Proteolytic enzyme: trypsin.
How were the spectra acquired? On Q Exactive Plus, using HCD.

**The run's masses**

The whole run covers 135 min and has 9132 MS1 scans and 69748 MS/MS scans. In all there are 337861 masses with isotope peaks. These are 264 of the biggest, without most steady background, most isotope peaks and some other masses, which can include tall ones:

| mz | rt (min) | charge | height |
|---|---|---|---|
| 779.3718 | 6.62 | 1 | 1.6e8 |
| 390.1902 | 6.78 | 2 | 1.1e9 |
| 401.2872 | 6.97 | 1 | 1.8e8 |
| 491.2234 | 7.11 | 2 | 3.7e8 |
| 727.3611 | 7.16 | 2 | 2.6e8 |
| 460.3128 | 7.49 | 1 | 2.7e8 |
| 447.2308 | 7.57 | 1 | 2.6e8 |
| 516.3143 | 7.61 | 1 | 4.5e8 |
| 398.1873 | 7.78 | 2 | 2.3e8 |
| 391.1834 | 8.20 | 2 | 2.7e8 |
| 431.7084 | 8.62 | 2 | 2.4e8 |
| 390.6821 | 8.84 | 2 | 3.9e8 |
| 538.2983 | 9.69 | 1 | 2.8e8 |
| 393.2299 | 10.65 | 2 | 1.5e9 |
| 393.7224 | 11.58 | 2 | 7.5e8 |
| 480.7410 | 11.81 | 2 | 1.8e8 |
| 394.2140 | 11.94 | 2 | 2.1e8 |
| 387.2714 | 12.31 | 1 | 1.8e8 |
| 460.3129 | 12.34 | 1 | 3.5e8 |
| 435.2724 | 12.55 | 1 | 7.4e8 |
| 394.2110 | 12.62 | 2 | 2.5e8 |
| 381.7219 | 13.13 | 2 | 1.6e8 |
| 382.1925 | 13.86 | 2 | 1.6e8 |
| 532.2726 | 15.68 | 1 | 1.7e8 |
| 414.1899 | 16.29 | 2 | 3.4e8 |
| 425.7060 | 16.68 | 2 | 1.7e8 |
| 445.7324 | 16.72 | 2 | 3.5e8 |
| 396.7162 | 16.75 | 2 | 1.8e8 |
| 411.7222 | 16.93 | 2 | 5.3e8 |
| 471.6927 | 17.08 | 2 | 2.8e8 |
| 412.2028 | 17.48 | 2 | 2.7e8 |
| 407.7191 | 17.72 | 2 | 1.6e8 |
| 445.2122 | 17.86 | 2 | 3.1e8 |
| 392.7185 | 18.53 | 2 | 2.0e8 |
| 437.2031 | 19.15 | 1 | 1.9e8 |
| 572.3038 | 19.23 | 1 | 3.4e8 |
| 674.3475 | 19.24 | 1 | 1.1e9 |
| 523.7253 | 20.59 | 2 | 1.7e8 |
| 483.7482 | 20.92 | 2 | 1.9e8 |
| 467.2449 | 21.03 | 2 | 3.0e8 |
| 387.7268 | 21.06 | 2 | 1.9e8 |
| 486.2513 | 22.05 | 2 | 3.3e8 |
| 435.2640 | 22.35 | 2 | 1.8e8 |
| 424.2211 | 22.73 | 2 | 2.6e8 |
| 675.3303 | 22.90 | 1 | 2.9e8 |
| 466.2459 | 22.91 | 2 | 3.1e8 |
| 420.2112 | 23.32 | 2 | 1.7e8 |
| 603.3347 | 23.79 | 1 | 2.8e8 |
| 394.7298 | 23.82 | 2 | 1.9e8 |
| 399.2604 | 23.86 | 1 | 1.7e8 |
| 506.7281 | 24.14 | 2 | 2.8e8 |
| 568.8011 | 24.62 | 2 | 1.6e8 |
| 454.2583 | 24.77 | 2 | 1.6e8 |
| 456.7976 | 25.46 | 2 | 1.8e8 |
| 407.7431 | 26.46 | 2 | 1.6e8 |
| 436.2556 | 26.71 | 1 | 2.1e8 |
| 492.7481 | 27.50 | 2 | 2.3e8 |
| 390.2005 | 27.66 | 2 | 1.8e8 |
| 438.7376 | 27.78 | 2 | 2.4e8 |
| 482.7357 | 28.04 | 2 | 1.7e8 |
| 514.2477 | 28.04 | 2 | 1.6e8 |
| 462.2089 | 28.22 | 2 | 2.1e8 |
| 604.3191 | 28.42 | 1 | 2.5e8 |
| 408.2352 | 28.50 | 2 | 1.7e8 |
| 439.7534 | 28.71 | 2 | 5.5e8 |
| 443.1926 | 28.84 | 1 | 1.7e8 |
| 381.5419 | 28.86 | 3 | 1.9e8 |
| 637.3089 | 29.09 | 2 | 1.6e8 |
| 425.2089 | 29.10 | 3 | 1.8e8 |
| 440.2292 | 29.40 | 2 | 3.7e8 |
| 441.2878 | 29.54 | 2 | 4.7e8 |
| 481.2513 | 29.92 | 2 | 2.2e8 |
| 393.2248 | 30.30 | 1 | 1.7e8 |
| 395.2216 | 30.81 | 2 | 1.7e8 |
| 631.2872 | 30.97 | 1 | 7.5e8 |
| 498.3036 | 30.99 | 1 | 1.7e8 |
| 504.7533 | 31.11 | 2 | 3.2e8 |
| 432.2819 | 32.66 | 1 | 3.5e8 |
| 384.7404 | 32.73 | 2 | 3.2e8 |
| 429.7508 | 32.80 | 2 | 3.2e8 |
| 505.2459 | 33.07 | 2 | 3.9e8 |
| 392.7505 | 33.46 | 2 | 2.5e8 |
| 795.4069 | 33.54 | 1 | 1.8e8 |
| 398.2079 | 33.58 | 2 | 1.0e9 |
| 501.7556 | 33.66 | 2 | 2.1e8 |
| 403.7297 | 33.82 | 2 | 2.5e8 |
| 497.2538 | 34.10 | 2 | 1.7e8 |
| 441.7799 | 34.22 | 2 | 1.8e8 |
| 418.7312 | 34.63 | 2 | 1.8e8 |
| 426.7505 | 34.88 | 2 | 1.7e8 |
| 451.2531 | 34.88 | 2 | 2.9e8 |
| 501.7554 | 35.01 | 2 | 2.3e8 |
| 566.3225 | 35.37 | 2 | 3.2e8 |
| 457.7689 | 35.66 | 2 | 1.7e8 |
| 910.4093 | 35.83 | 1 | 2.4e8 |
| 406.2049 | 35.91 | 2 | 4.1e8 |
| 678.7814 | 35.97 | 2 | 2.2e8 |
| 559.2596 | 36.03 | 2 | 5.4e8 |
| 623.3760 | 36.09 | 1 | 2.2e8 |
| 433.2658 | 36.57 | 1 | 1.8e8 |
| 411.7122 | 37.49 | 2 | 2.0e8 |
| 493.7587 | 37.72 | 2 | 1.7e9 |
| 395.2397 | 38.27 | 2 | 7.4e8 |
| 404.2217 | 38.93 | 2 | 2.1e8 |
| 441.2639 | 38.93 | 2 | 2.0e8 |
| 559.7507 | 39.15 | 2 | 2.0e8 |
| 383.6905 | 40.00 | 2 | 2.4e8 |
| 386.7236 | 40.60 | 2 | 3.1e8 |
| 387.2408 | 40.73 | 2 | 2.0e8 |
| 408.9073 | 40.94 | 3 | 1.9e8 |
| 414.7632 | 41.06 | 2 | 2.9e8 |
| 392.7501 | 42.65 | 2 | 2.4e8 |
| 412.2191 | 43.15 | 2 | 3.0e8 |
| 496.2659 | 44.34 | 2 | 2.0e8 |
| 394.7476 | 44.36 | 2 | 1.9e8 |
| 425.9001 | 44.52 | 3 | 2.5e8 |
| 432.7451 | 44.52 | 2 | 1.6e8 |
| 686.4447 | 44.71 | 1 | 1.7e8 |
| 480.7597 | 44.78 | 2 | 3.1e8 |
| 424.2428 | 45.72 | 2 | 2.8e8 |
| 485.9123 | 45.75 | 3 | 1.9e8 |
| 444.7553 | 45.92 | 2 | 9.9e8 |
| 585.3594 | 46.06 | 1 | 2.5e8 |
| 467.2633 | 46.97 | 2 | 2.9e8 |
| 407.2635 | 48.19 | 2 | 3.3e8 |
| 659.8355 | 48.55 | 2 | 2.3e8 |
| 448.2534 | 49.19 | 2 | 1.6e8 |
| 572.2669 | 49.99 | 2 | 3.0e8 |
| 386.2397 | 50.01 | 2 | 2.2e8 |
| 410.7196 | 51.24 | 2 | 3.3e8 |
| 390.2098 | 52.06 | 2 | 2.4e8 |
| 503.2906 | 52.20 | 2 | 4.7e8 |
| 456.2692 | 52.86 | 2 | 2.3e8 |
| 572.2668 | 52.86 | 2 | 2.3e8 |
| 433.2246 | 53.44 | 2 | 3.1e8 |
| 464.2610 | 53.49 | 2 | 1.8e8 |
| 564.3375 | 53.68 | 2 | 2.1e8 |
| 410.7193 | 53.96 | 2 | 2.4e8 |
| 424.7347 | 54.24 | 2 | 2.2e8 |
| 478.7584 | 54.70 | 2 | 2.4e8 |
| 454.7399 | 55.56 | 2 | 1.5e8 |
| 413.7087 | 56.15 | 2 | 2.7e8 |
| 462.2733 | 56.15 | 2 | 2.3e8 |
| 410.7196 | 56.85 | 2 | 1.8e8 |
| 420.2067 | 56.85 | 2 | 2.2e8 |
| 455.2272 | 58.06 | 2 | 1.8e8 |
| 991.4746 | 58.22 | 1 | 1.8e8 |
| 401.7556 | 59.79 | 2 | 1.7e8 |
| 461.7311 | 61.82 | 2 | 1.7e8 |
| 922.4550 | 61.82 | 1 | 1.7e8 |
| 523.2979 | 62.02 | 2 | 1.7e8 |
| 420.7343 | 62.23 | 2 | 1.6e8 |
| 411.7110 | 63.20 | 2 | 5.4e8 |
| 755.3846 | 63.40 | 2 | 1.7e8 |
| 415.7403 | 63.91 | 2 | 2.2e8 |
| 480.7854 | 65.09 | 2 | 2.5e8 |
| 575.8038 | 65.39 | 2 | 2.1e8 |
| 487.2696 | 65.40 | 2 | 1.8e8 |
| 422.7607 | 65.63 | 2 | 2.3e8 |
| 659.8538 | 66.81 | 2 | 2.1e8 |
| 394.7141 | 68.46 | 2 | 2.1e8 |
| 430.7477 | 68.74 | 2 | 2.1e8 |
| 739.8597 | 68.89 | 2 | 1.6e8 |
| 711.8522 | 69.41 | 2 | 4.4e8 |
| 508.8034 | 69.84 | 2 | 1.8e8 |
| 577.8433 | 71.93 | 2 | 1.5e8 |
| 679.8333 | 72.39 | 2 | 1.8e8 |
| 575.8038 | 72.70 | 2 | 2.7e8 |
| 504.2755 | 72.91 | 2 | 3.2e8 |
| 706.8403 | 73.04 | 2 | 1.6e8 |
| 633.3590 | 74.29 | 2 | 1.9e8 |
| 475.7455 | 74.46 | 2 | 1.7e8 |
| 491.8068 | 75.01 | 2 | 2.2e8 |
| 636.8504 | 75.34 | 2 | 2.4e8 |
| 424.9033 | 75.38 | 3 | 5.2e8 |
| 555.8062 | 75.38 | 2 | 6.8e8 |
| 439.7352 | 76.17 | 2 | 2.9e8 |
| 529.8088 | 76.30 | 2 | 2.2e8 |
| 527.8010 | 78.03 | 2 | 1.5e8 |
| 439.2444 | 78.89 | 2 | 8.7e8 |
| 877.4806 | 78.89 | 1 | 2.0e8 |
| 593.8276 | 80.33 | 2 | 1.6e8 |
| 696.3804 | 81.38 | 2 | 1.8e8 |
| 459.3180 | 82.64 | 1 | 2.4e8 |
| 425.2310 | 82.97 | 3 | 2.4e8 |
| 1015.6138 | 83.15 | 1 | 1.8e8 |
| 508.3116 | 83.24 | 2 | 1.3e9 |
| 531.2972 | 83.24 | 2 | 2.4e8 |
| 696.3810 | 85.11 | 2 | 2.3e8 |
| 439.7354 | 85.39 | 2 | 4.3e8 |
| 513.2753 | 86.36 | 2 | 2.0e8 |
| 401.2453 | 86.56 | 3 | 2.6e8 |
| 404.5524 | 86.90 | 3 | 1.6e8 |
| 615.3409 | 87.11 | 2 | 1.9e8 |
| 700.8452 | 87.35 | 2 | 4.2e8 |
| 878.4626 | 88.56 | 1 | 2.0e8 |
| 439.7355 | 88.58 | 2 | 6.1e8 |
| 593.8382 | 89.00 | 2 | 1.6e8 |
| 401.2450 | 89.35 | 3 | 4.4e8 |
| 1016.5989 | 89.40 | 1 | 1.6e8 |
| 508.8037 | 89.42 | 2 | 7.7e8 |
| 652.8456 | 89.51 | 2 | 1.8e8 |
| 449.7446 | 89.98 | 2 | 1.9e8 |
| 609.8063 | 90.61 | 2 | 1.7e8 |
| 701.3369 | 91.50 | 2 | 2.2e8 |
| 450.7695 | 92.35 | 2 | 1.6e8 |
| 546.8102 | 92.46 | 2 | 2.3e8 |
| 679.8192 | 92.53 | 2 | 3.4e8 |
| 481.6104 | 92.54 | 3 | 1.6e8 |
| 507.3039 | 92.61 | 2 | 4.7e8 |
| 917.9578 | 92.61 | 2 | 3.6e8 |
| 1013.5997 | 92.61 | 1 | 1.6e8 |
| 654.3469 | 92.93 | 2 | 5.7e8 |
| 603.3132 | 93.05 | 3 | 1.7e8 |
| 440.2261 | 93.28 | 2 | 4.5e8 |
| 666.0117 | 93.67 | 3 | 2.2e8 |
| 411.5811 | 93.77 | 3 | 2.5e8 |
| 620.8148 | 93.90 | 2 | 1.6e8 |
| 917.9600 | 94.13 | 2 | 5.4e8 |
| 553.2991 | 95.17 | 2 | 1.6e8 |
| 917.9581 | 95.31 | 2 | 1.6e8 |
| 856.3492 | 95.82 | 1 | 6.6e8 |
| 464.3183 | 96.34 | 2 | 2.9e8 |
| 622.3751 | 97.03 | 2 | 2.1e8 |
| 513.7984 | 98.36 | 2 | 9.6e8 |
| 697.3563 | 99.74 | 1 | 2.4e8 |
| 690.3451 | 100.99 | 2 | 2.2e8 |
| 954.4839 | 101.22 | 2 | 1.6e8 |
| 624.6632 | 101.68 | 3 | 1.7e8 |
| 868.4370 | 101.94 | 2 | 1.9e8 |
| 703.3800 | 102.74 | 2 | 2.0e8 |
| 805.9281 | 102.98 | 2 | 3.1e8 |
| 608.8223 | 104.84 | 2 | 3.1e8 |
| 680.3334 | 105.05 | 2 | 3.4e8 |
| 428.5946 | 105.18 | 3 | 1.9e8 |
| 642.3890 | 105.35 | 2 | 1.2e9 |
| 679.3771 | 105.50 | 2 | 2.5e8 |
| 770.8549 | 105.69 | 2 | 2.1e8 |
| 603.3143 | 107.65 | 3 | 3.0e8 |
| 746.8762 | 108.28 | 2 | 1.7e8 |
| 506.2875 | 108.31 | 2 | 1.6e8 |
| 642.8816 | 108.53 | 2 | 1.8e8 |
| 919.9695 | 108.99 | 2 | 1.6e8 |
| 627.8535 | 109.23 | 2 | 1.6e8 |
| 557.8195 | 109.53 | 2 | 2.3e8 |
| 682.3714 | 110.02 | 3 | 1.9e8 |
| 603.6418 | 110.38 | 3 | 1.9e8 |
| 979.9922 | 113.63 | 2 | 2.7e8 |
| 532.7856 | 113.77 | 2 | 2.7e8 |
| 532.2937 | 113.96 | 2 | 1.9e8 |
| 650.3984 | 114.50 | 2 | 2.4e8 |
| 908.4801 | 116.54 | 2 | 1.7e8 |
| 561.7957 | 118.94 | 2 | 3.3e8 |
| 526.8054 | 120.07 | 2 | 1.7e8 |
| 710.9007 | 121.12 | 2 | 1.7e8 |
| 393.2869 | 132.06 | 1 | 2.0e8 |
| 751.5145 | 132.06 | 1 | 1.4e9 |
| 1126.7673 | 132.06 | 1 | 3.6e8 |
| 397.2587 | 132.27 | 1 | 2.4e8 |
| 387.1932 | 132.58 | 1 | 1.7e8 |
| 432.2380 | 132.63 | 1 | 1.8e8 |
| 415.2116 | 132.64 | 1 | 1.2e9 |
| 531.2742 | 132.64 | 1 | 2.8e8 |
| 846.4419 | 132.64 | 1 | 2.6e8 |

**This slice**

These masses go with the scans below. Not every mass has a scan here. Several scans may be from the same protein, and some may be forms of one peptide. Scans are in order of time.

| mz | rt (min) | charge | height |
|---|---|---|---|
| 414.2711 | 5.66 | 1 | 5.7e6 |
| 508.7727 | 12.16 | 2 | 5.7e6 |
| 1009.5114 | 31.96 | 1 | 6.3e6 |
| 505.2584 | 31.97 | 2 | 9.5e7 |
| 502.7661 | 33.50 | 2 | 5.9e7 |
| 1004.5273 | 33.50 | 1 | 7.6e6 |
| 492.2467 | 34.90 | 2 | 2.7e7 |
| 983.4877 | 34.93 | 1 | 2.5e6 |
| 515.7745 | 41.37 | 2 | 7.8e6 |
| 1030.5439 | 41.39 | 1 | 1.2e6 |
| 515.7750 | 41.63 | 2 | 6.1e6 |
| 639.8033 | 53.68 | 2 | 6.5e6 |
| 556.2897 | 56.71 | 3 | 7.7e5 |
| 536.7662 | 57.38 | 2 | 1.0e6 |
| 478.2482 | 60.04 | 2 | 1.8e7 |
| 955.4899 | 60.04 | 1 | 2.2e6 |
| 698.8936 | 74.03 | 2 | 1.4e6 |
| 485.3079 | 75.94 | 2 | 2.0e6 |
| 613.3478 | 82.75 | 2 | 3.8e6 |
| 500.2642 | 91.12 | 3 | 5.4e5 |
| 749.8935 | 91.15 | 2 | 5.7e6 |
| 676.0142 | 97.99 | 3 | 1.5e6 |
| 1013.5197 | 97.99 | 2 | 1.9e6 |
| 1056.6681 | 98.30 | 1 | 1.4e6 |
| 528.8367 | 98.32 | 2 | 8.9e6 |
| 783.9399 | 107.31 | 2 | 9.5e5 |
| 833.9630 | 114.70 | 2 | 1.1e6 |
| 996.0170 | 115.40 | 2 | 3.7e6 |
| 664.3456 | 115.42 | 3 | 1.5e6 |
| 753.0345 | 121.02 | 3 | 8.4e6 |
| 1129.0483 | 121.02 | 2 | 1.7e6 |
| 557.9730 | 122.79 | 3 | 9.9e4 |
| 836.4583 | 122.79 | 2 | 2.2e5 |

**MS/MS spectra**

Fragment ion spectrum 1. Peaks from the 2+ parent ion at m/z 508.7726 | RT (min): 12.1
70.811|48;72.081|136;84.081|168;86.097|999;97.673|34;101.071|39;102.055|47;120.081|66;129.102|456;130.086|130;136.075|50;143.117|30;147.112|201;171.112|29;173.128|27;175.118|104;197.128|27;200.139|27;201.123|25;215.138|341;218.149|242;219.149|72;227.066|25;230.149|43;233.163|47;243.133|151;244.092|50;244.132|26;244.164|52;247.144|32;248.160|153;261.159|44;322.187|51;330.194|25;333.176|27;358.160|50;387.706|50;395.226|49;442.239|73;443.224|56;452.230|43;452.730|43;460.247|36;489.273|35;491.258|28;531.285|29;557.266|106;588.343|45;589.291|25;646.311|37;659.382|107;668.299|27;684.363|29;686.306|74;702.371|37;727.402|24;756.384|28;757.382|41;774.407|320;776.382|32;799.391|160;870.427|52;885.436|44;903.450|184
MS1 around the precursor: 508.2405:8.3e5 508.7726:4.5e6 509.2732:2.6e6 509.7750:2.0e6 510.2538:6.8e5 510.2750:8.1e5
Fragment matches: 72.081 is immonium V, 84.081 is immonium K-17, 86.097 is immonium L/I, 102.055 is immonium E, 129.102 is y1-18, 130.086 is y1-17, 143.117 is internal AV-28, 147.112 is y1, 171.112 is internal AV, 200.139 is y2-18, 201.123 is y2-17, 215.138 is a2, 218.149 is y2, 243.133 is b2, 330.194 is y6(2+), 333.176 is y3, 358.160 is b3, 387.706 is y7(2+), 442.239 is internal DAVR, 443.224 is y8-18(2+), 452.230 is y8(2+), 452.730 is y8(2+) 13C, 489.273 is y4, 588.343 is y5, 659.382 is y6, 684.363 is b6, 757.382 is y7-17, 774.407 is y7, 799.391 is b7, 870.427 is b8, 885.436 is y8-18, 903.450 is y8
Proposed sequence: IEDAVRN[Deamidated]AK
P(correct): 0.99

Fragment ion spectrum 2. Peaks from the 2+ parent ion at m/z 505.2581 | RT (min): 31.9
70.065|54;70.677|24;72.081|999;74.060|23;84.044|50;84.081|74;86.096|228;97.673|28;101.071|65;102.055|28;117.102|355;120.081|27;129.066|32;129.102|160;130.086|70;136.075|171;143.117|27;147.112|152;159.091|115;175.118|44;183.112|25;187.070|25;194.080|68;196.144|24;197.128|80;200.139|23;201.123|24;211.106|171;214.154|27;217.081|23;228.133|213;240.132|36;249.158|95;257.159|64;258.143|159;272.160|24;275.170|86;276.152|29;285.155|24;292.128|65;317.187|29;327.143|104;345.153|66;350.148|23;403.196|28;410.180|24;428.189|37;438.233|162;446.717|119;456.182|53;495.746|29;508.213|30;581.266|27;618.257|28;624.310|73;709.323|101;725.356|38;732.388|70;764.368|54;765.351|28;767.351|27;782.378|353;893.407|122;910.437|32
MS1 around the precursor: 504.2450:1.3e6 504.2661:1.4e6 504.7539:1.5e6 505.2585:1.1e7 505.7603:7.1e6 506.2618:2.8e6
Fragment matches: 72.081 is immonium V, 74.060 is immonium T, 84.044 is immonium Q-17, 84.081 is immonium K-17, 101.071 is immonium Q, 129.102 is y1-18, 130.086 is y1-17, 136.075 is immonium Y, 147.112 is y1, 159.091 is immonium W, 200.139 is a2, 211.106 is b2-17, 228.133 is b2, 257.159 is a3, 258.143 is y2-17, 275.170 is y2, 285.155 is b3, 292.128 is internal YQ, 327.143 is internal GTW-18, 345.153 is internal GTW, 350.148 is internal WY, 438.233 is y3, 446.717 is y7-18(2+), 508.213 is internal GTWY, 624.310 is y4, 725.356 is y5, 764.368 is y6-18, 765.351 is y6-17, 782.378 is y6, 893.407 is y7-17, 910.437 is y7
Proposed sequence: VQGTWYQK
P(correct): 0.99

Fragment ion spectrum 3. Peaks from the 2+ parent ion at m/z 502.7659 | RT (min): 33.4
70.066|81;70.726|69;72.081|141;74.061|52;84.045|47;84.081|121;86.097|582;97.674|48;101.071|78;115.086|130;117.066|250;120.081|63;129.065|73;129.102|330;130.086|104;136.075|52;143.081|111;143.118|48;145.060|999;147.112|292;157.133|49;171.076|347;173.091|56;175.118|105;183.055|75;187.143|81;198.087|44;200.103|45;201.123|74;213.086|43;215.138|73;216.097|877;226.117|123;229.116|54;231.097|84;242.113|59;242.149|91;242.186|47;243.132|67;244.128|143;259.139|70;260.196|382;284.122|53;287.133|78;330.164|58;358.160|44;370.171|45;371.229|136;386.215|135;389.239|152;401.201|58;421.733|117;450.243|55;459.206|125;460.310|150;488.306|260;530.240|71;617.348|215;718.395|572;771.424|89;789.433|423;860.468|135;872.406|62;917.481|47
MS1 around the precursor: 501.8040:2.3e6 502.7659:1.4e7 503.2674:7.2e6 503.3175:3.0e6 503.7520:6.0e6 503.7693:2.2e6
Fragment matches: 72.081 is immonium V, 74.061 is immonium T, 84.045 is immonium E-18, 84.081 is immonium K-17, 86.097 is immonium L/I, 101.071 is internal GA-28, 115.086 is internal AA-28, 117.066 is a2, 129.065 is internal GA, 129.102 is y1-18, 130.086 is y1-17, 143.081 is internal AA, 145.060 is b2, 147.112 is y1, 173.091 is internal AT, 198.087 is b3-18, 200.103 is internal GAA, 201.123 is internal EV-28, 213.086 is internal TE-18, 215.138 is internal EL-28, 216.097 is b3, 226.117 is internal AAT-18, 229.116 is internal EV, 231.097 is internal TE, 242.186 is y2-18, 243.132 is internal EL, 244.128 is internal AAT, 259.139 is a4, 260.196 is y2, 287.133 is b4, 330.164 is internal TEV, 358.160 is internal EVE, 370.171 is b5-18, 371.229 is y3-18, 386.215 is y7-18(2+), 389.239 is y3, 401.201 is internal ATEV, 421.733 is y8-18(2+), 450.243 is y9-18(2+), 459.206 is internal TEVE, 488.306 is y4, 617.348 is y5, 718.395 is y6, 771.424 is y7-18, 789.433 is y7, 860.468 is y8
Proposed sequence: SGAATEVELK
P(correct): 0.99

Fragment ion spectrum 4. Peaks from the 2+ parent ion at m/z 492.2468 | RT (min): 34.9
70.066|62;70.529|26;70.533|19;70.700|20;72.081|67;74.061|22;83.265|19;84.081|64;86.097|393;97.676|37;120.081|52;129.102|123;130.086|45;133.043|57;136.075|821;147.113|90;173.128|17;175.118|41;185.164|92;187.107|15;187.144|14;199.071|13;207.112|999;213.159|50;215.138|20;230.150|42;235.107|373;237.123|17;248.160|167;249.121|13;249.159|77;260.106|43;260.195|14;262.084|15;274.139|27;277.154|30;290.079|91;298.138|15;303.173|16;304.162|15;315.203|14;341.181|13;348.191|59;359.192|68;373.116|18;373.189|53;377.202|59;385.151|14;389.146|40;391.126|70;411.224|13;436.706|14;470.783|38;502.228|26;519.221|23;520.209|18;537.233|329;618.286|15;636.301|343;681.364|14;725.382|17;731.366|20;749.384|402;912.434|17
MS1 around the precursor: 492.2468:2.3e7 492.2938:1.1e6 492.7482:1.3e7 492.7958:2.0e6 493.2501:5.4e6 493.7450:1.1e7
Fragment matches: 72.081 is immonium V, 74.061 is immonium T, 84.081 is immonium K-17, 86.097 is immonium L/I, 129.102 is y1-18, 130.086 is y1-17, 133.043 is immonium C(cam), 136.075 is immonium Y, 147.113 is y1, 185.164 is internal LV-28, 207.112 is a2, 213.159 is internal LV, 230.150 is y2-18, 235.107 is b2, 248.160 is y2, 249.159 is internal YL-28, 260.106 is internal VC[Carbamidomethyl], 262.084 is internal C[Carbamidomethyl]E-28, 277.154 is internal YL, 290.079 is internal C[Carbamidomethyl]E, 348.191 is b3, 359.192 is y3-18, 373.116 is internal C[Carbamidomethyl]ET-18, 373.189 is internal LVC[Carbamidomethyl], 377.202 is y3, 389.146 is internal VC[Carbamidomethyl]E, 391.126 is internal C[Carbamidomethyl]ET, 502.228 is internal LVC[Carbamidomethyl]E, 519.221 is y4-18, 520.209 is y4-17, 537.233 is y4, 618.286 is y5-18, 636.301 is y5, 749.384 is y6
Proposed sequence: AYLVC[Carbamidomethyl]ETK
P(correct): 0.99

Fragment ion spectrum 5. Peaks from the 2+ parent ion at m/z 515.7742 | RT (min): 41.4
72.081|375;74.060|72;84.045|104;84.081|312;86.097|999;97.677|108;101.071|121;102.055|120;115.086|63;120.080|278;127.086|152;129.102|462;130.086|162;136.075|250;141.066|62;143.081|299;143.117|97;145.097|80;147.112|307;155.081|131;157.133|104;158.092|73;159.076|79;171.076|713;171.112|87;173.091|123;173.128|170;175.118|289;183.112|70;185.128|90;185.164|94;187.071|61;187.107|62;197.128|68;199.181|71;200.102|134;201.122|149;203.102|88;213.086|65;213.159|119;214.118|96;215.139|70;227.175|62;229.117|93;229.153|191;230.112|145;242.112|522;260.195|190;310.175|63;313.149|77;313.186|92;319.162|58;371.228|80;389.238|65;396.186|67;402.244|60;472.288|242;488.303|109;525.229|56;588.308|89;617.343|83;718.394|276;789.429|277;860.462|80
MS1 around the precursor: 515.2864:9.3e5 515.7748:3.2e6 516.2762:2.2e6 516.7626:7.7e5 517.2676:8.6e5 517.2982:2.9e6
Relative to scan 3, the neutral mass is about 26.02 Da heavier. The peaks in common include scan 3's y1, y2, y3, y4, y5, y6, y7 and y8. Shifted by that mass: that scan's b2 to 171.076, b3 to 242.112, b4 to 313.149.
Fragment matches: 72.081 is immonium V, 74.060 is immonium T, 84.045 is immonium E-18, 84.081 is immonium K-17, 86.097 is immonium L/I, 102.055 is immonium E, 129.102 is y1-18, 130.086 is y1-17, 143.081 is a2, 145.097 is internal AT-28, 147.112 is y1, 155.081 is internal AT-18, 171.076 is b2, 173.091 is internal AT, 200.102 is internal GAA, 201.122 is internal EV-28, 214.118 is a3, 229.117 is internal EV, 242.112 is b3, 260.195 is y2, 313.149 is b4, 371.228 is y3-18, 389.238 is y3, 396.186 is b5-18, 488.303 is y4, 525.229 is b6-18, 617.343 is y5, 718.394 is y6, 789.429 is y7, 860.462 is y8
Proposed sequence: [Delta:H(2)C(2)]-SGAATEVELK
P(correct): 0.85
Runners-up: none of these (0.15)

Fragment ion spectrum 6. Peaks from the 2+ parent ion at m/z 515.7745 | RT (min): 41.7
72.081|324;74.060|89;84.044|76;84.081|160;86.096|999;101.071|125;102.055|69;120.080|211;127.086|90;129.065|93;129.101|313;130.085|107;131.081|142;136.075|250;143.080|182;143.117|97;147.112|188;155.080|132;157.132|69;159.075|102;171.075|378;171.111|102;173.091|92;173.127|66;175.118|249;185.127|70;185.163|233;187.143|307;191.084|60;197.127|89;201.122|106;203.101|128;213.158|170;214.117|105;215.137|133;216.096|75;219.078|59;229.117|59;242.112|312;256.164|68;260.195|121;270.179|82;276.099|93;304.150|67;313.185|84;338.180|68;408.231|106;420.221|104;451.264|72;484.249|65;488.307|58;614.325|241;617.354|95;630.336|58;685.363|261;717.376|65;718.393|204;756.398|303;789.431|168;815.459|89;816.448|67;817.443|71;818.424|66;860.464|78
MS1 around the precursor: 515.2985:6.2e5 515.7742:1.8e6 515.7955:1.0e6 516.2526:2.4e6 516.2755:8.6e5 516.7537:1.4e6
Same precursor as scan 5 and at about the same time. Recurring here: that scan's b2, b3, y1, y2, y4, y6, y7 and y8.
Fragment matches: 72.081 is immonium V, 74.060 is immonium T, 84.044 is immonium E-18, 84.081 is immonium K-17, 86.096 is immonium L/I, 102.055 is immonium E, 129.101 is y1-18, 130.085 is y1-17, 143.080 is a2, 147.112 is y1, 171.075 is b2, 214.117 is a3, 242.112 is b3, 260.195 is y2, 488.307 is y4, 718.393 is y6, 789.431 is y7, 860.464 is y8
Proposed sequence: [Delta:H(2)C(2)]-SGAATEVELK
P(correct): 0.75
Runners-up: none of these (0.25)

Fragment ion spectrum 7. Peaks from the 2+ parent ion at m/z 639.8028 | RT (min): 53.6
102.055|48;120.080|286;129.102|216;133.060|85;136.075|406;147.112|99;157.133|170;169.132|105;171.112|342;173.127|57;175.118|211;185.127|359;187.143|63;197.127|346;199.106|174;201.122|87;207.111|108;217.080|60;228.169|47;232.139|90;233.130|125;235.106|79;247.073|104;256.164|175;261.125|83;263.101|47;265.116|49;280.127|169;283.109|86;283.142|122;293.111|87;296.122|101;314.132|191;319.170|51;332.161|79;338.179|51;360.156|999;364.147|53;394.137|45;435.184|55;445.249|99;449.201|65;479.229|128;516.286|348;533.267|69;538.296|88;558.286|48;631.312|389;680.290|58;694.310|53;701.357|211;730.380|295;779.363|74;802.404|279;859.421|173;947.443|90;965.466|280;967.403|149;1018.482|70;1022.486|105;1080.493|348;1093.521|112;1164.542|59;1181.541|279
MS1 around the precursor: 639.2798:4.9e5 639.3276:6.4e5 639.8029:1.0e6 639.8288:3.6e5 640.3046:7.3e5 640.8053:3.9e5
Fragment matches: 136.075 is immonium Y, 171.112 is a2, 175.118 is y1, 199.106 is b2, 296.122 is b3-18, 314.132 is b3, 338.179 is y2, 538.296 is y4, 701.357 is y5, 802.404 is y6, 965.466 is y7, 1080.493 is y8, 1181.541 is y9
Proposed sequence: PTDYTYTVYR
P(correct): 0.99

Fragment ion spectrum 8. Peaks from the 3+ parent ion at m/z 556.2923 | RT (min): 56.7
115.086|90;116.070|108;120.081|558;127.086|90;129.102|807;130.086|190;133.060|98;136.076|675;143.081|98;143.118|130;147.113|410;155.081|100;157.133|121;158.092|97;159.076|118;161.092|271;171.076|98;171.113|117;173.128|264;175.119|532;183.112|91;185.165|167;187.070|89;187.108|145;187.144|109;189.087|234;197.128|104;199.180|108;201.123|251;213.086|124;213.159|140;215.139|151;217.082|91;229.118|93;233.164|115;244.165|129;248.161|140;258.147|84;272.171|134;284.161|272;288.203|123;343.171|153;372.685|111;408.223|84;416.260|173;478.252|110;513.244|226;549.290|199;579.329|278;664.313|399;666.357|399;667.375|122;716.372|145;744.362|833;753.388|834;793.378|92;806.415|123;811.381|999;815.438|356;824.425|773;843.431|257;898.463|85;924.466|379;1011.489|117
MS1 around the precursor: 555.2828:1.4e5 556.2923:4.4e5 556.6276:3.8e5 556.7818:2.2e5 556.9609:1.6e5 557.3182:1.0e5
Fragment matches: 136.076 is immonium Y, 158.092 is y1-17, 175.119 is y1, 258.147 is internal LSG, 288.203 is y2, 343.171 is b3, 372.685 is b8(2+), 416.260 is y3, 579.329 is y4, 666.357 is y5, 716.372 is a8, 744.362 is b8, 753.388 is y6, 806.415 is y7-18, 815.438 is a9, 824.425 is y7, 843.431 is b9
Proposed sequence: ARN[Deamidated]SLSGGVASSYQLR
P(correct): 0.85
Runners-up: none of these (0.15)

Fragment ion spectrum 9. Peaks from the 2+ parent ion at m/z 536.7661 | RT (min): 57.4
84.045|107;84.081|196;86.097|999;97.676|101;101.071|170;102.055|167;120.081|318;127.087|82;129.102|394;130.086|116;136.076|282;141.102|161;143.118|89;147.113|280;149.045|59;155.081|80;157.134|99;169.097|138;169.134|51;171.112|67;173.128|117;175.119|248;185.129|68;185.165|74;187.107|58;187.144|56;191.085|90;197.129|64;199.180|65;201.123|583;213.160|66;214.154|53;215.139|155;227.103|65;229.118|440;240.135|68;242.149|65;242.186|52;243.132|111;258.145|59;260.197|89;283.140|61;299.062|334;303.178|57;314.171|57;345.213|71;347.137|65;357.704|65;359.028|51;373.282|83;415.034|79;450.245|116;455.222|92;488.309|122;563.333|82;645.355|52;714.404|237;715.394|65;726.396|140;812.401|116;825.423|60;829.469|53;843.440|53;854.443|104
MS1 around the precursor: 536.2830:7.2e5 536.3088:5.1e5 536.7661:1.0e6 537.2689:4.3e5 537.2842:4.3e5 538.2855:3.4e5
Fragment matches: 84.045 is immonium Q-17, 86.097 is immonium L/I, 101.071 is immonium Q, 120.081 is immonium F, 136.076 is immonium Y, 155.081 is b2-64, 175.119 is y1, 191.085 is a2, 283.140 is b3-64, 303.178 is y3, 347.137 is b3, 450.245 is y4, 563.333 is y5, 726.396 is y6, 854.443 is y7
Proposed sequence: M[Oxidation]AQYIFGAR
P(correct): 0.99

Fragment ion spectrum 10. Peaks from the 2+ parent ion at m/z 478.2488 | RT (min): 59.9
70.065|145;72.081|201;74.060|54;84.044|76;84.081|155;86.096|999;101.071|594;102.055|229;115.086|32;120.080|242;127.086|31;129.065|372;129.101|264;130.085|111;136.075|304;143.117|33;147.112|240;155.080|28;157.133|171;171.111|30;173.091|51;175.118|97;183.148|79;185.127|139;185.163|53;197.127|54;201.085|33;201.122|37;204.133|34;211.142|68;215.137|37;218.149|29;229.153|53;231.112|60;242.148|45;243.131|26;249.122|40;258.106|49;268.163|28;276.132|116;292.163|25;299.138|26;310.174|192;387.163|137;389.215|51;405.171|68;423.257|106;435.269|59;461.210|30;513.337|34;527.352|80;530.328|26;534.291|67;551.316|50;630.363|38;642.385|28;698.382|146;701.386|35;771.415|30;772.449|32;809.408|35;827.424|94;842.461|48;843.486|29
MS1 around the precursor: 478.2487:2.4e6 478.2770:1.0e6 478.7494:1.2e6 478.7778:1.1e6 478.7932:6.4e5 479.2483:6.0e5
Fragment matches: 84.044 is immonium E-18, 84.081 is immonium K-17, 86.096 is immonium L/I, 101.071 is a2, 102.055 is immonium E, 120.080 is immonium F, 129.065 is b2, 129.101 is y1-18, 130.085 is y1-17, 136.075 is immonium Y, 147.112 is y1, 173.091 is internal AE-28, 201.085 is internal AE, 242.148 is internal QI, 258.106 is b3, 276.132 is internal FQ, 292.163 is y2-18, 310.174 is y2, 387.163 is b4-18, 389.215 is internal FQI, 405.171 is b4, 423.257 is y3, 534.291 is y4-17, 551.316 is y4, 698.382 is y5, 809.408 is y6-18, 827.424 is y6
Proposed sequence: GAEFQIYK
P(correct): 0.95

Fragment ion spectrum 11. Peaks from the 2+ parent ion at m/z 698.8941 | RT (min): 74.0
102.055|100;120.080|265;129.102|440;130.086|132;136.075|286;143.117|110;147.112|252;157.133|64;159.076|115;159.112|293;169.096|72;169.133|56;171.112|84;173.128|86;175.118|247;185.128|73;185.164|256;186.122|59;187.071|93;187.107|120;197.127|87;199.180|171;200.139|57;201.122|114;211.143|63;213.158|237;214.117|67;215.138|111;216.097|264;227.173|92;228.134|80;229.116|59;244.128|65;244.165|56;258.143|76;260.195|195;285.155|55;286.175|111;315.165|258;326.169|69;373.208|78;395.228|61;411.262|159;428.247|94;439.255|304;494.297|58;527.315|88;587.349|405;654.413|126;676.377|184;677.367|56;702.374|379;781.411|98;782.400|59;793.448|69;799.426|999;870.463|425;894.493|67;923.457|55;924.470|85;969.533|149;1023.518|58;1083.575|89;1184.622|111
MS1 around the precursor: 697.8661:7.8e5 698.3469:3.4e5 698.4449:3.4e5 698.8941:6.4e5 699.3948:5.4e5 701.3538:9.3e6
Fragment matches: 102.055 is immonium E, 175.118 is y1, 185.164 is a2, 213.158 is b2, 285.155 is internal NVA, 315.165 is internal TNV, 428.247 is b4, 527.315 is b5, 587.349 is y5, 702.374 is y6, 781.411 is y7-18, 782.400 is y7-17, 799.426 is y7, 870.463 is y8, 969.533 is y9, 1083.575 is y10, 1184.622 is y11
Proposed sequence: VLTNVAPDAEIVR
P(correct): 0.99

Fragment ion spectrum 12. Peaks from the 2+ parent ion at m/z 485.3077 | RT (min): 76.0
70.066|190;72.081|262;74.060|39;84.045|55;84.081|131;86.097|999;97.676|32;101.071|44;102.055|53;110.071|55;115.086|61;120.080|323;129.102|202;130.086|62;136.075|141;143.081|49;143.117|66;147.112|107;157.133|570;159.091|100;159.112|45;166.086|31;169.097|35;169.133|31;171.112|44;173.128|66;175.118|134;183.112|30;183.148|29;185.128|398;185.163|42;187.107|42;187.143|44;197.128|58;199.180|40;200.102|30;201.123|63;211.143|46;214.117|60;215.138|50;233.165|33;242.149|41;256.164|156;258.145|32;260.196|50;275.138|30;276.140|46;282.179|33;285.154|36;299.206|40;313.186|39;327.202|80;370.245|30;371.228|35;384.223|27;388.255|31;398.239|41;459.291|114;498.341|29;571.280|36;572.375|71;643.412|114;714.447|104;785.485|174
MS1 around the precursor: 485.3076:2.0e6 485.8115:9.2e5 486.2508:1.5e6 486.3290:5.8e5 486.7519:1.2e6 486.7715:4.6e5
Fragment matches: 84.045 is immonium Q-17, 84.081 is immonium K-17, 86.097 is immonium L/I, 101.071 is immonium Q, 115.086 is internal AA-28, 129.102 is y1-18, 130.086 is y1-17, 143.081 is internal AA, 147.112 is y1, 157.133 is a2, 185.128 is b2, 200.102 is internal AQ, 214.117 is internal AAA, 242.149 is internal QL, 256.164 is b3, 260.196 is y2, 299.206 is a4, 313.186 is internal IAQ, 327.202 is b4, 370.245 is y3-18, 371.228 is y3-17, 384.223 is internal AIAQ, 388.255 is y3, 398.239 is b5, 459.291 is y4, 572.375 is y5, 643.412 is y6, 714.447 is y7, 785.485 is y8
Proposed sequence: ALAAAIAQLK
P(correct): 0.99

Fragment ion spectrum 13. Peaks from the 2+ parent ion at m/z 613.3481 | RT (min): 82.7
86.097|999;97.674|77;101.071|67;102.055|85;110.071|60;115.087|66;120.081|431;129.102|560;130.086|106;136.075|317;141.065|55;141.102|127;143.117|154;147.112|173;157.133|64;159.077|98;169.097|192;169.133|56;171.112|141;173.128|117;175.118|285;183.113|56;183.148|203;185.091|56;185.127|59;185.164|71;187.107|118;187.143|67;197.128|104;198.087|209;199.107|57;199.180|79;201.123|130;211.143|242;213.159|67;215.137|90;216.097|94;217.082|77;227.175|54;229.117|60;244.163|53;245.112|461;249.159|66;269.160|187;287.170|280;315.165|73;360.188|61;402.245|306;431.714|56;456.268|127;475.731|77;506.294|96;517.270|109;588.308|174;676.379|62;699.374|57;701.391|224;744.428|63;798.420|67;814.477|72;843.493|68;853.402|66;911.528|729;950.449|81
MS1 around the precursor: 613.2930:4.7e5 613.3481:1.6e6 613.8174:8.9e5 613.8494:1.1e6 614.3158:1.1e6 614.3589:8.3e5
Fragment matches: 86.097 is immonium L/I, 141.065 is b2-18, 159.077 is b2, 175.118 is y1, 198.087 is b3-18, 216.097 is b3, 287.170 is a4, 315.165 is b4, 402.245 is y4, 456.268 is y9(2+), 517.270 is y5, 588.308 is y6, 701.391 is y7, 814.477 is y8, 911.528 is y9
Proposed sequence: GTGVPLIADGGIR
P(correct): 0.99

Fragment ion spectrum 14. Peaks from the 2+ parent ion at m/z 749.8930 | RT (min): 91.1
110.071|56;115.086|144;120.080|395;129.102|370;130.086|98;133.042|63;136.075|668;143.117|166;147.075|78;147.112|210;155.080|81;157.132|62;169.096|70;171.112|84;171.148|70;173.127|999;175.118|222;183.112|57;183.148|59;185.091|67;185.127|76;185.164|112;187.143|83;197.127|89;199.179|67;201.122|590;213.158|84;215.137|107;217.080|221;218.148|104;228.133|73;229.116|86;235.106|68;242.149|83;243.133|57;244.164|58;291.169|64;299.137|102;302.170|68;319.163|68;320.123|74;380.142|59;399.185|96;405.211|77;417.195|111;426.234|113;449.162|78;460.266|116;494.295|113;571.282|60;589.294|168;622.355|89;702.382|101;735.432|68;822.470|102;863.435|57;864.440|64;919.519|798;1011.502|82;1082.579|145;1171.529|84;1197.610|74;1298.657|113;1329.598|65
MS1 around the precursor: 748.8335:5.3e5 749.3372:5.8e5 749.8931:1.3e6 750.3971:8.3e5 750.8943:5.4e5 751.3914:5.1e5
Fragment matches: 129.102 is y1-18, 130.086 is y1-17, 136.075 is immonium Y, 147.112 is y1, 157.132 is internal IA-28, 173.127 is a2, 183.112 is b2-18, 185.091 is internal PS, 185.127 is internal IA, 187.143 is internal IT-28, 197.127 is internal IT-18, 201.122 is b2, 215.137 is internal IT, 217.080 is internal TD, 218.148 is y2, 242.149 is internal IQ, 302.170 is b3, 380.142 is internal TDY, 399.185 is b4-18, 405.211 is internal IQY, 417.195 is b4, 426.234 is internal PSIQ, 460.266 is y8(2+), 494.295 is y4, 589.294 is internal PSIQY, 622.355 is y5, 702.382 is internal PSIQYI, 735.432 is y6, 822.470 is y7, 919.519 is y8, 1082.579 is y9, 1197.610 is y10, 1298.657 is y11
Proposed sequence: SITDYPSIQYIAK
P(correct): 0.99

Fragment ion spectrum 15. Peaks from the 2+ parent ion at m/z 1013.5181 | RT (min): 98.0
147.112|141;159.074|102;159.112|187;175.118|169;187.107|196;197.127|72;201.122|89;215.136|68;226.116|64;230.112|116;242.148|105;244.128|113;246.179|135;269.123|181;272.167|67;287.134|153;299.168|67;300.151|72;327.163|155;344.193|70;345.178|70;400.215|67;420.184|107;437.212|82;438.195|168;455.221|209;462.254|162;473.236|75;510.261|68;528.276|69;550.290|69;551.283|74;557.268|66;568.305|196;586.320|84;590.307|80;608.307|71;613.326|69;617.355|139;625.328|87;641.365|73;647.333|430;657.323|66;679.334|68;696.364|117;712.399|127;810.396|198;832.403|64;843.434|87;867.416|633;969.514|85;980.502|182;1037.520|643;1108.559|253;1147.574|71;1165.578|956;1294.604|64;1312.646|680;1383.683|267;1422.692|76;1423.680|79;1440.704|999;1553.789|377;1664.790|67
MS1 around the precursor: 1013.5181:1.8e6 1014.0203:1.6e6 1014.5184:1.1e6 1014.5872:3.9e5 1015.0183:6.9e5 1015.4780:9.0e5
Fragment matches: 147.112 is y1, 159.074 is internal GT, 159.112 is a2, 187.107 is b2, 226.116 is b3-18, 230.112 is internal TQ, 242.148 is internal QL, 244.128 is b3, 246.179 is y2, 269.123 is internal GTQ-18, 287.134 is internal GTQ, 299.168 is internal QLG, 327.163 is b4-18, 345.178 is b4, 400.215 is internal GTQL, 455.221 is b5-18, 462.254 is y4, 473.236 is b5, 510.261 is y10-18(2+), 568.305 is b6-18, 586.320 is b6, 590.307 is y5, 625.328 is b7-18, 647.333 is y6, 696.364 is b8-18, 810.396 is y7, 843.434 is b9-18, 867.416 is y8, 980.502 is y9, 1037.520 is y10, 1108.559 is y11, 1147.574 is y12-18, 1165.578 is y12, 1312.646 is y13, 1383.683 is y14, 1422.692 is y15-18, 1423.680 is y15-17, 1440.704 is y15, 1553.789 is y16
Proposed sequence: SVGTQLGAFGAGLGYGQSEVK
P(correct): 0.99

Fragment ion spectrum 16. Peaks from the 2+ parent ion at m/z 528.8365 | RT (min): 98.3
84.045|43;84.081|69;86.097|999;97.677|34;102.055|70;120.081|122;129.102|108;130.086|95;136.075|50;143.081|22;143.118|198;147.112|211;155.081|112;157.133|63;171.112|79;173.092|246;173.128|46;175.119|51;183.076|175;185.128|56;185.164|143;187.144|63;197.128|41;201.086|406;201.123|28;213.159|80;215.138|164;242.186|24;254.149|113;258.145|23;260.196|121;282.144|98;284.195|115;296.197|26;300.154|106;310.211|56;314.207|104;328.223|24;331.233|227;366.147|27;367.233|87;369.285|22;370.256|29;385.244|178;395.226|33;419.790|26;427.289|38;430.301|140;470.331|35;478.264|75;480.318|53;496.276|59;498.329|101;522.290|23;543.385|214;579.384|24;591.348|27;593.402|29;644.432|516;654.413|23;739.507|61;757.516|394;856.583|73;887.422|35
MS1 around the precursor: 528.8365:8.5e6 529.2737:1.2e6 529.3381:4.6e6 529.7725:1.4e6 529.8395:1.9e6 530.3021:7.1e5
Fragment matches: 84.045 is immonium E-18, 84.081 is immonium K-17, 86.097 is immonium L/I, 102.055 is a1, 129.102 is y1-18, 130.086 is y1-17, 143.118 is internal AV-28, 147.112 is y1, 157.133 is internal AI-28, 171.112 is internal AV, 173.092 is a2, 183.076 is b2-18, 185.128 is internal AI, 185.164 is internal VL-28, 187.144 is internal LT-28, 197.128 is internal LT-18, 201.086 is b2, 213.159 is internal VL, 215.138 is internal LT, 242.186 is y2-18, 260.196 is y2, 282.144 is b3-18, 284.195 is internal AVL, 300.154 is b3, 310.211 is internal LTL-18, 314.207 is y3-17, 328.223 is internal LTL, 331.233 is y3, 370.256 is y7-18(2+), 385.244 is internal AVLT, 395.226 is b4-18, 419.790 is y8-18(2+), 427.289 is internal VLTL, 430.301 is y4, 496.276 is b5-18, 543.385 is y5, 644.432 is y6, 739.507 is y7-18, 757.516 is y7, 856.583 is y8
Proposed sequence: EAVLTLVAIK
P(correct): 0.99

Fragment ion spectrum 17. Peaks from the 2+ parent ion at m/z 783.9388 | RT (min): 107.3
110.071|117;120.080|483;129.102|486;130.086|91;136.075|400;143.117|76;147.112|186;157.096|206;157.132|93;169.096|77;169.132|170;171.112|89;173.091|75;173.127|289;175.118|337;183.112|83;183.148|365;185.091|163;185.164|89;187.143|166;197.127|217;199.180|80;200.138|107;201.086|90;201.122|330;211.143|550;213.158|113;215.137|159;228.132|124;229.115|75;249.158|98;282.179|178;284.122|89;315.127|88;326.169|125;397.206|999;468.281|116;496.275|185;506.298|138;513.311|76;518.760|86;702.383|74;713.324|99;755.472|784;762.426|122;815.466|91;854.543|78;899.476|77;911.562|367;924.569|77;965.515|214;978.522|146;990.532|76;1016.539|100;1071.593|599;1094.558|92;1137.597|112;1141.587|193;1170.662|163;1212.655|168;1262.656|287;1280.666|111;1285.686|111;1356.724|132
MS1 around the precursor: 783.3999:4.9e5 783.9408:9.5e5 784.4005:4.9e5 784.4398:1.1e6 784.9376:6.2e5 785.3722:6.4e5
Fragment matches: 129.102 is internal GV-28, 143.117 is internal VA-28, 157.096 is internal GV, 169.132 is internal VP-28, 171.112 is internal VA, 173.127 is internal TV-28, 175.118 is y1, 183.112 is internal TV-18, 183.148 is a2, 185.164 is internal VL-28, 197.127 is internal VP, 201.122 is internal TV, 211.143 is b2, 213.158 is internal VL, 282.179 is b3, 397.206 is b4, 468.281 is a5, 496.275 is b5, 713.324 is b7, 755.472 is y7, 854.543 is y8, 911.562 is y9, 1071.593 is y10, 1170.662 is y11, 1285.686 is y12, 1356.724 is y13
Proposed sequence: [Delta:H(2)C(2)]-LAADVC[Carbamidomethyl]GVPTVLVAR
P(correct): 0.85
Runners-up: none of these (0.15)

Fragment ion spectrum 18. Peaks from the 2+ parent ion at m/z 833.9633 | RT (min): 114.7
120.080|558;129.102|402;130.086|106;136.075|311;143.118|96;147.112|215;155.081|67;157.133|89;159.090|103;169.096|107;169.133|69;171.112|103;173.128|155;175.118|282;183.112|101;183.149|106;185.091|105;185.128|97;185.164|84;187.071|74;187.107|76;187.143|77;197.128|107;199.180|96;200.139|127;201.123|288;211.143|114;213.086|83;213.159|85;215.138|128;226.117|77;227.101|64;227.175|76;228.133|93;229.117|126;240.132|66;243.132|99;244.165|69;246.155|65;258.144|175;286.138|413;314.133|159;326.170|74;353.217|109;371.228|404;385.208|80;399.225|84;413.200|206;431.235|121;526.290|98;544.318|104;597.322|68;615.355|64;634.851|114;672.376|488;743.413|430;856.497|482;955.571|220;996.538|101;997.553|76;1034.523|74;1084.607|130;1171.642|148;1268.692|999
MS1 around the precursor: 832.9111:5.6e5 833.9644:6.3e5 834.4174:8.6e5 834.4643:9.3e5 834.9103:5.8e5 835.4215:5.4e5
Fragment matches: 143.118 is internal GL-28, 157.133 is internal LA-28, 171.112 is internal GL, 175.118 is y1, 183.149 is internal LP-28, 185.091 is internal PS, 185.128 is internal LA, 185.164 is internal VL-28, 201.123 is a2, 211.143 is internal LP, 213.159 is internal VL, 229.117 is b2, 246.155 is y2, 258.144 is a3, 286.138 is b3, 314.133 is internal PSE, 371.228 is a4, 399.225 is b4, 413.200 is internal PSEV, 431.235 is y4, 544.318 is y5, 597.322 is internal PSEVLA, 615.355 is y6, 634.851 is y13(2+), 672.376 is y7, 743.413 is y8, 856.497 is y9, 955.571 is y10, 1084.607 is y11, 1171.642 is y12, 1268.692 is y13
Proposed sequence: LDGLPSEVLAGALGQAR
P(correct): 0.99

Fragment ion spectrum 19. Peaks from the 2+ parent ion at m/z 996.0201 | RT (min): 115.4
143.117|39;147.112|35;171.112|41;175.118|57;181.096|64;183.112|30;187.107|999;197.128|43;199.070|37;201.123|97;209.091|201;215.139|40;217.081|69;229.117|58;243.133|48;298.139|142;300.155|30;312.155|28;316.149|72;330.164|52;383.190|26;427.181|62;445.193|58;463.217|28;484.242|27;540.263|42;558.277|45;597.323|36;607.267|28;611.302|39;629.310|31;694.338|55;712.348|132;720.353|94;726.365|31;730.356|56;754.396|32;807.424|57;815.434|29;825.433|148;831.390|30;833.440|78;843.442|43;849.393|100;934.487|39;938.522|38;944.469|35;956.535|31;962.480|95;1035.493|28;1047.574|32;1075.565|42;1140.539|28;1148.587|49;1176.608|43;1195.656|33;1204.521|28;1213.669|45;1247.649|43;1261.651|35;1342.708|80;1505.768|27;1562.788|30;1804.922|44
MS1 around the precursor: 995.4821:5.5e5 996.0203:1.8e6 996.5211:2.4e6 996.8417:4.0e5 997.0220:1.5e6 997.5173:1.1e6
Fragment matches: 143.117 is internal GI-28, 171.112 is internal GI, 187.107 is y2, 197.128 is internal TI-18, 199.070 is internal SE-18, 201.123 is a2, 215.139 is internal TI, 217.081 is internal SE, 229.117 is b2, 243.133 is internal EL, 298.139 is b3-18, 300.155 is internal GIE, 312.155 is internal SEL-18, 316.149 is b3, 330.164 is internal SEL, 427.181 is b4-18, 445.193 is b4, 463.217 is internal EYGI, 540.263 is b5-18, 558.277 is b5, 611.302 is b6-18, 629.310 is b6, 712.348 is b7-18, 730.356 is b7, 825.433 is b8-18, 843.442 is b8, 938.522 is b9-18, 956.535 is b9, 1035.493 is y9, 1148.587 is y10, 1195.656 is b11-18, 1213.669 is b11, 1261.651 is y11, 1342.708 is b12, 1505.768 is b13, 1562.788 is b14, 1804.922 is b16
Proposed sequence: EVSELATILKEEYGIEPA
P(correct): 0.99

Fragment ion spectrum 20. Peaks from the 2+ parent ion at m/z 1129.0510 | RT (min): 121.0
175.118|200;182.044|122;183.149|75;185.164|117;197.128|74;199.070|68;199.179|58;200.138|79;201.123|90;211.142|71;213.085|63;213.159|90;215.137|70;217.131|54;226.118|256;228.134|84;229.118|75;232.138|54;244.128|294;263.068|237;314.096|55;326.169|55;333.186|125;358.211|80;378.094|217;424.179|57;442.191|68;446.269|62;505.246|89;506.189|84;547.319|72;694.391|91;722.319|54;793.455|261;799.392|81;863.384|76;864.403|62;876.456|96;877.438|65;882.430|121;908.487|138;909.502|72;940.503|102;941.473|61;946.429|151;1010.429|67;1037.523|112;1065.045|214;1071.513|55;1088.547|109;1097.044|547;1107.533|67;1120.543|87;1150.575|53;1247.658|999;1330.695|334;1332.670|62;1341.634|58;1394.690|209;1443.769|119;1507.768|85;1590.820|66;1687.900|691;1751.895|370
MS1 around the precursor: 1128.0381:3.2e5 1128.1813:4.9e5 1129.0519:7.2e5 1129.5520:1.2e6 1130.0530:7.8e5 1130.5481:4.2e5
Fragment matches: 175.118 is y1, 183.149 is internal PI-28, 197.128 is internal TI-18, 199.070 is b2-64, 211.142 is internal PI, 215.137 is internal TI, 232.138 is y2, 244.128 is internal DK, 263.068 is b2, 314.096 is b3-64, 333.186 is y3, 358.211 is internal PFL, 378.094 is b3, 442.191 is b4-64, 446.269 is y4, 505.246 is internal PFLM[Oxidation], 506.189 is b4, 547.319 is y5, 694.391 is y6, 793.455 is y7, 799.392 is b7-64, 863.384 is b7, 876.456 is y15(2+), 908.487 is y8, 940.503 is y16(2+), 946.429 is b8-64, 1010.429 is b8, 1037.523 is y9, 1097.044 is precursor-64(2+), 1120.543 is precursor-17(2+), 1247.658 is y11, 1330.695 is y12-64, 1394.690 is y12, 1443.769 is y13-64, 1507.768 is y13, 1687.900 is y15-64, 1751.895 is y15
Proposed sequence: DM[Oxidation]DKPFLM[Oxidation]PIEDVFTITGR
P(correct): 0.99

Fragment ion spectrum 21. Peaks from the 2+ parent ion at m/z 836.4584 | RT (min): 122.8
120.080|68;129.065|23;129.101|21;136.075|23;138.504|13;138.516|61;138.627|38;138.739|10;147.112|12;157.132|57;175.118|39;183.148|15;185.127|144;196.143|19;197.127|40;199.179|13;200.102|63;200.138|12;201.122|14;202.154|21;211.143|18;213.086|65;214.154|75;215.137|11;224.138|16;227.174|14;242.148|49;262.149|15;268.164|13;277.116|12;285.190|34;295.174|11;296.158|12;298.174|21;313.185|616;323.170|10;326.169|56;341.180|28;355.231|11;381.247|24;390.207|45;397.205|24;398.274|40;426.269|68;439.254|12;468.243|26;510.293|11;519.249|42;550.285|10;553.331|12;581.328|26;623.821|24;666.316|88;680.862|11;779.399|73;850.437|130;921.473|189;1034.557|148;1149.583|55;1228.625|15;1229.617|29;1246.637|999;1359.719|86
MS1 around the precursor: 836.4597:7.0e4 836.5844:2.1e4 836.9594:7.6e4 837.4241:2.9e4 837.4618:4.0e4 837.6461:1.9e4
Fragment matches: 120.080 is immonium F, 157.132 is a2, 175.118 is y1, 183.148 is internal LP-28, 185.127 is b2, 200.102 is internal AQ, 211.143 is internal LP, 213.086 is internal PD, 214.154 is internal QL-28, 242.148 is internal QL, 262.149 is y2, 277.116 is internal FE, 285.190 is a3, 295.174 is b3-18, 296.158 is b3-17, 313.185 is b3, 326.169 is internal LPD, 390.207 is y3, 397.205 is internal PDIA, 398.274 is a4, 426.269 is b4, 439.254 is internal LPDI, 468.243 is internal PDIAA, 519.249 is y4, 581.328 is internal PDIAAL, 623.821 is y11(2+), 666.316 is y5, 779.399 is y6, 850.437 is y7, 921.473 is y8, 1034.557 is y9, 1149.583 is y10, 1228.625 is y11-18, 1229.617 is y11-17, 1246.637 is y11, 1359.719 is y12
Proposed sequence: LAQLPDIAALFEQSR
P(correct): 0.99

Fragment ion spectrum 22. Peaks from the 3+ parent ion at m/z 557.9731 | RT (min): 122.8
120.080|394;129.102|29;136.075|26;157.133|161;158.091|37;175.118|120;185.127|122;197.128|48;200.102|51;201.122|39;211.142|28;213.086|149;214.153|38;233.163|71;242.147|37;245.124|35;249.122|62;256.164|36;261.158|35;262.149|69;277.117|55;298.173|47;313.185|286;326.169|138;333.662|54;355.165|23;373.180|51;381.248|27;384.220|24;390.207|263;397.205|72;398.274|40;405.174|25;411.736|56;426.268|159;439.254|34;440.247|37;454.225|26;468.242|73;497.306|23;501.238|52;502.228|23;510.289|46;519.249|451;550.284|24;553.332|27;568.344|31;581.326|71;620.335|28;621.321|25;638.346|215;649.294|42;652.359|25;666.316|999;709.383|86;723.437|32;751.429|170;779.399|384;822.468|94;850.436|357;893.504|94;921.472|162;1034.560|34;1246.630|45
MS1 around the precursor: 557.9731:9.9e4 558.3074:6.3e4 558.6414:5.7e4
The same neutral mass as scan 21, in a different charge state and at about the same time. The peaks in common include that scan's y3, y4, y5, y6, y7, y8, y9 and y11.
Fragment matches: 120.080 is immonium F, 157.133 is a2, 158.091 is y1-17, 175.118 is y1, 185.127 is b2, 200.102 is internal AQ, 211.142 is internal LP, 213.086 is internal PD, 214.153 is internal QL-28, 233.163 is internal LF-28, 242.147 is internal QL, 245.124 is y2-17, 249.122 is internal FE-28, 256.164 is internal IAA, 261.158 is internal LF, 262.149 is y2, 277.117 is internal FE, 313.185 is b3, 326.169 is internal LPD, 333.662 is y5(2+), 373.180 is y3-17, 390.207 is y3, 397.205 is internal PDIA, 398.274 is a4, 405.174 is internal FEQ, 426.268 is b4, 439.254 is internal LPDI, 454.225 is internal QLPD, 468.242 is internal PDIAA, 501.238 is y4-18, 519.249 is y4, 581.326 is internal PDIAAL, 620.335 is b6-18, 621.321 is b6-17, 638.346 is b6, 649.294 is y5-17, 666.316 is y5, 723.437 is a7, 751.429 is b7, 779.399 is y6, 822.468 is b8, 850.436 is y7, 893.504 is b9, 921.472 is y8, 1034.560 is y9, 1246.630 is y11
Proposed sequence: LAQLPDIAALFEQSR
P(correct): 0.99

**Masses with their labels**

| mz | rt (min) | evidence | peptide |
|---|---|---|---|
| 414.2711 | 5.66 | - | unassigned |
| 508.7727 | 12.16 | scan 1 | IEDAVRN[Deamidated]AK |
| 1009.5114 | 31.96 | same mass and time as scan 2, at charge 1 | VQGTWYQK |
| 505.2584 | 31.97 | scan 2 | VQGTWYQK |
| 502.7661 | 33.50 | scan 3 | SGAATEVELK |
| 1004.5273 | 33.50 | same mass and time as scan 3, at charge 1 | SGAATEVELK |
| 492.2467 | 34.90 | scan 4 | AYLVC[Carbamidomethyl]ETK |
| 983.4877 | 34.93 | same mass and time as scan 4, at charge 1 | AYLVC[Carbamidomethyl]ETK |
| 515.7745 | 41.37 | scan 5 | [Delta:H(2)C(2)]-SGAATEVELK |
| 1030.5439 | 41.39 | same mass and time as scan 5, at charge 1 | [Delta:H(2)C(2)]-SGAATEVELK |
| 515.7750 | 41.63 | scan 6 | [Delta:H(2)C(2)]-SGAATEVELK (uncertain) |
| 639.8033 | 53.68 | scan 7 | PTDYTYTVYR |
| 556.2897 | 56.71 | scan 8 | ARN[Deamidated]SLSGGVASSYQLR |
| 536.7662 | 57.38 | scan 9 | M[Oxidation]AQYIFGAR |
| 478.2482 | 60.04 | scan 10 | GAEFQIYK |
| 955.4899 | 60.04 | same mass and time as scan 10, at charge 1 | GAEFQIYK |
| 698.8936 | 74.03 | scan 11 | VLTNVAPDAEIVR |
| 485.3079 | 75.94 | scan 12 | ALAAAIAQLK |
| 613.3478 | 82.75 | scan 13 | GTGVPLIADGGIR |
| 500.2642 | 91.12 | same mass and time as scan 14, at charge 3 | SITDYPSIQYIAK |
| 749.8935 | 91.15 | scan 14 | SITDYPSIQYIAK |
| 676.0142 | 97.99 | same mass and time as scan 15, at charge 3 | SVGTQLGAFGAGLGYGQSEVK |
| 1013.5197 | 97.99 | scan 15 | SVGTQLGAFGAGLGYGQSEVK |
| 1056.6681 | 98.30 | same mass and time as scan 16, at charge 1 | EAVLTLVAIK |
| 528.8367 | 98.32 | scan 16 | EAVLTLVAIK |
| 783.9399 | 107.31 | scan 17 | [Delta:H(2)C(2)]-LAADVC[Carbamidomethyl]GVPTVLVAR |
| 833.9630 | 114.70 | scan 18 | LDGLPSEVLAGALGQAR |
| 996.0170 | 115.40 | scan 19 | EVSELATILKEEYGIEPA |
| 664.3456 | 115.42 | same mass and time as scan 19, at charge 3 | EVSELATILKEEYGIEPA |
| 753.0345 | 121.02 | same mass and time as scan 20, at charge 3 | DM[Oxidation]DKPFLM[Oxidation]PIEDVFTITGR |
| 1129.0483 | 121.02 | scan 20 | DM[Oxidation]DKPFLM[Oxidation]PIEDVFTITGR |
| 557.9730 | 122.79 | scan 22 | LAQLPDIAALFEQSR |
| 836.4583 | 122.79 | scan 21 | LAQLPDIAALFEQSR |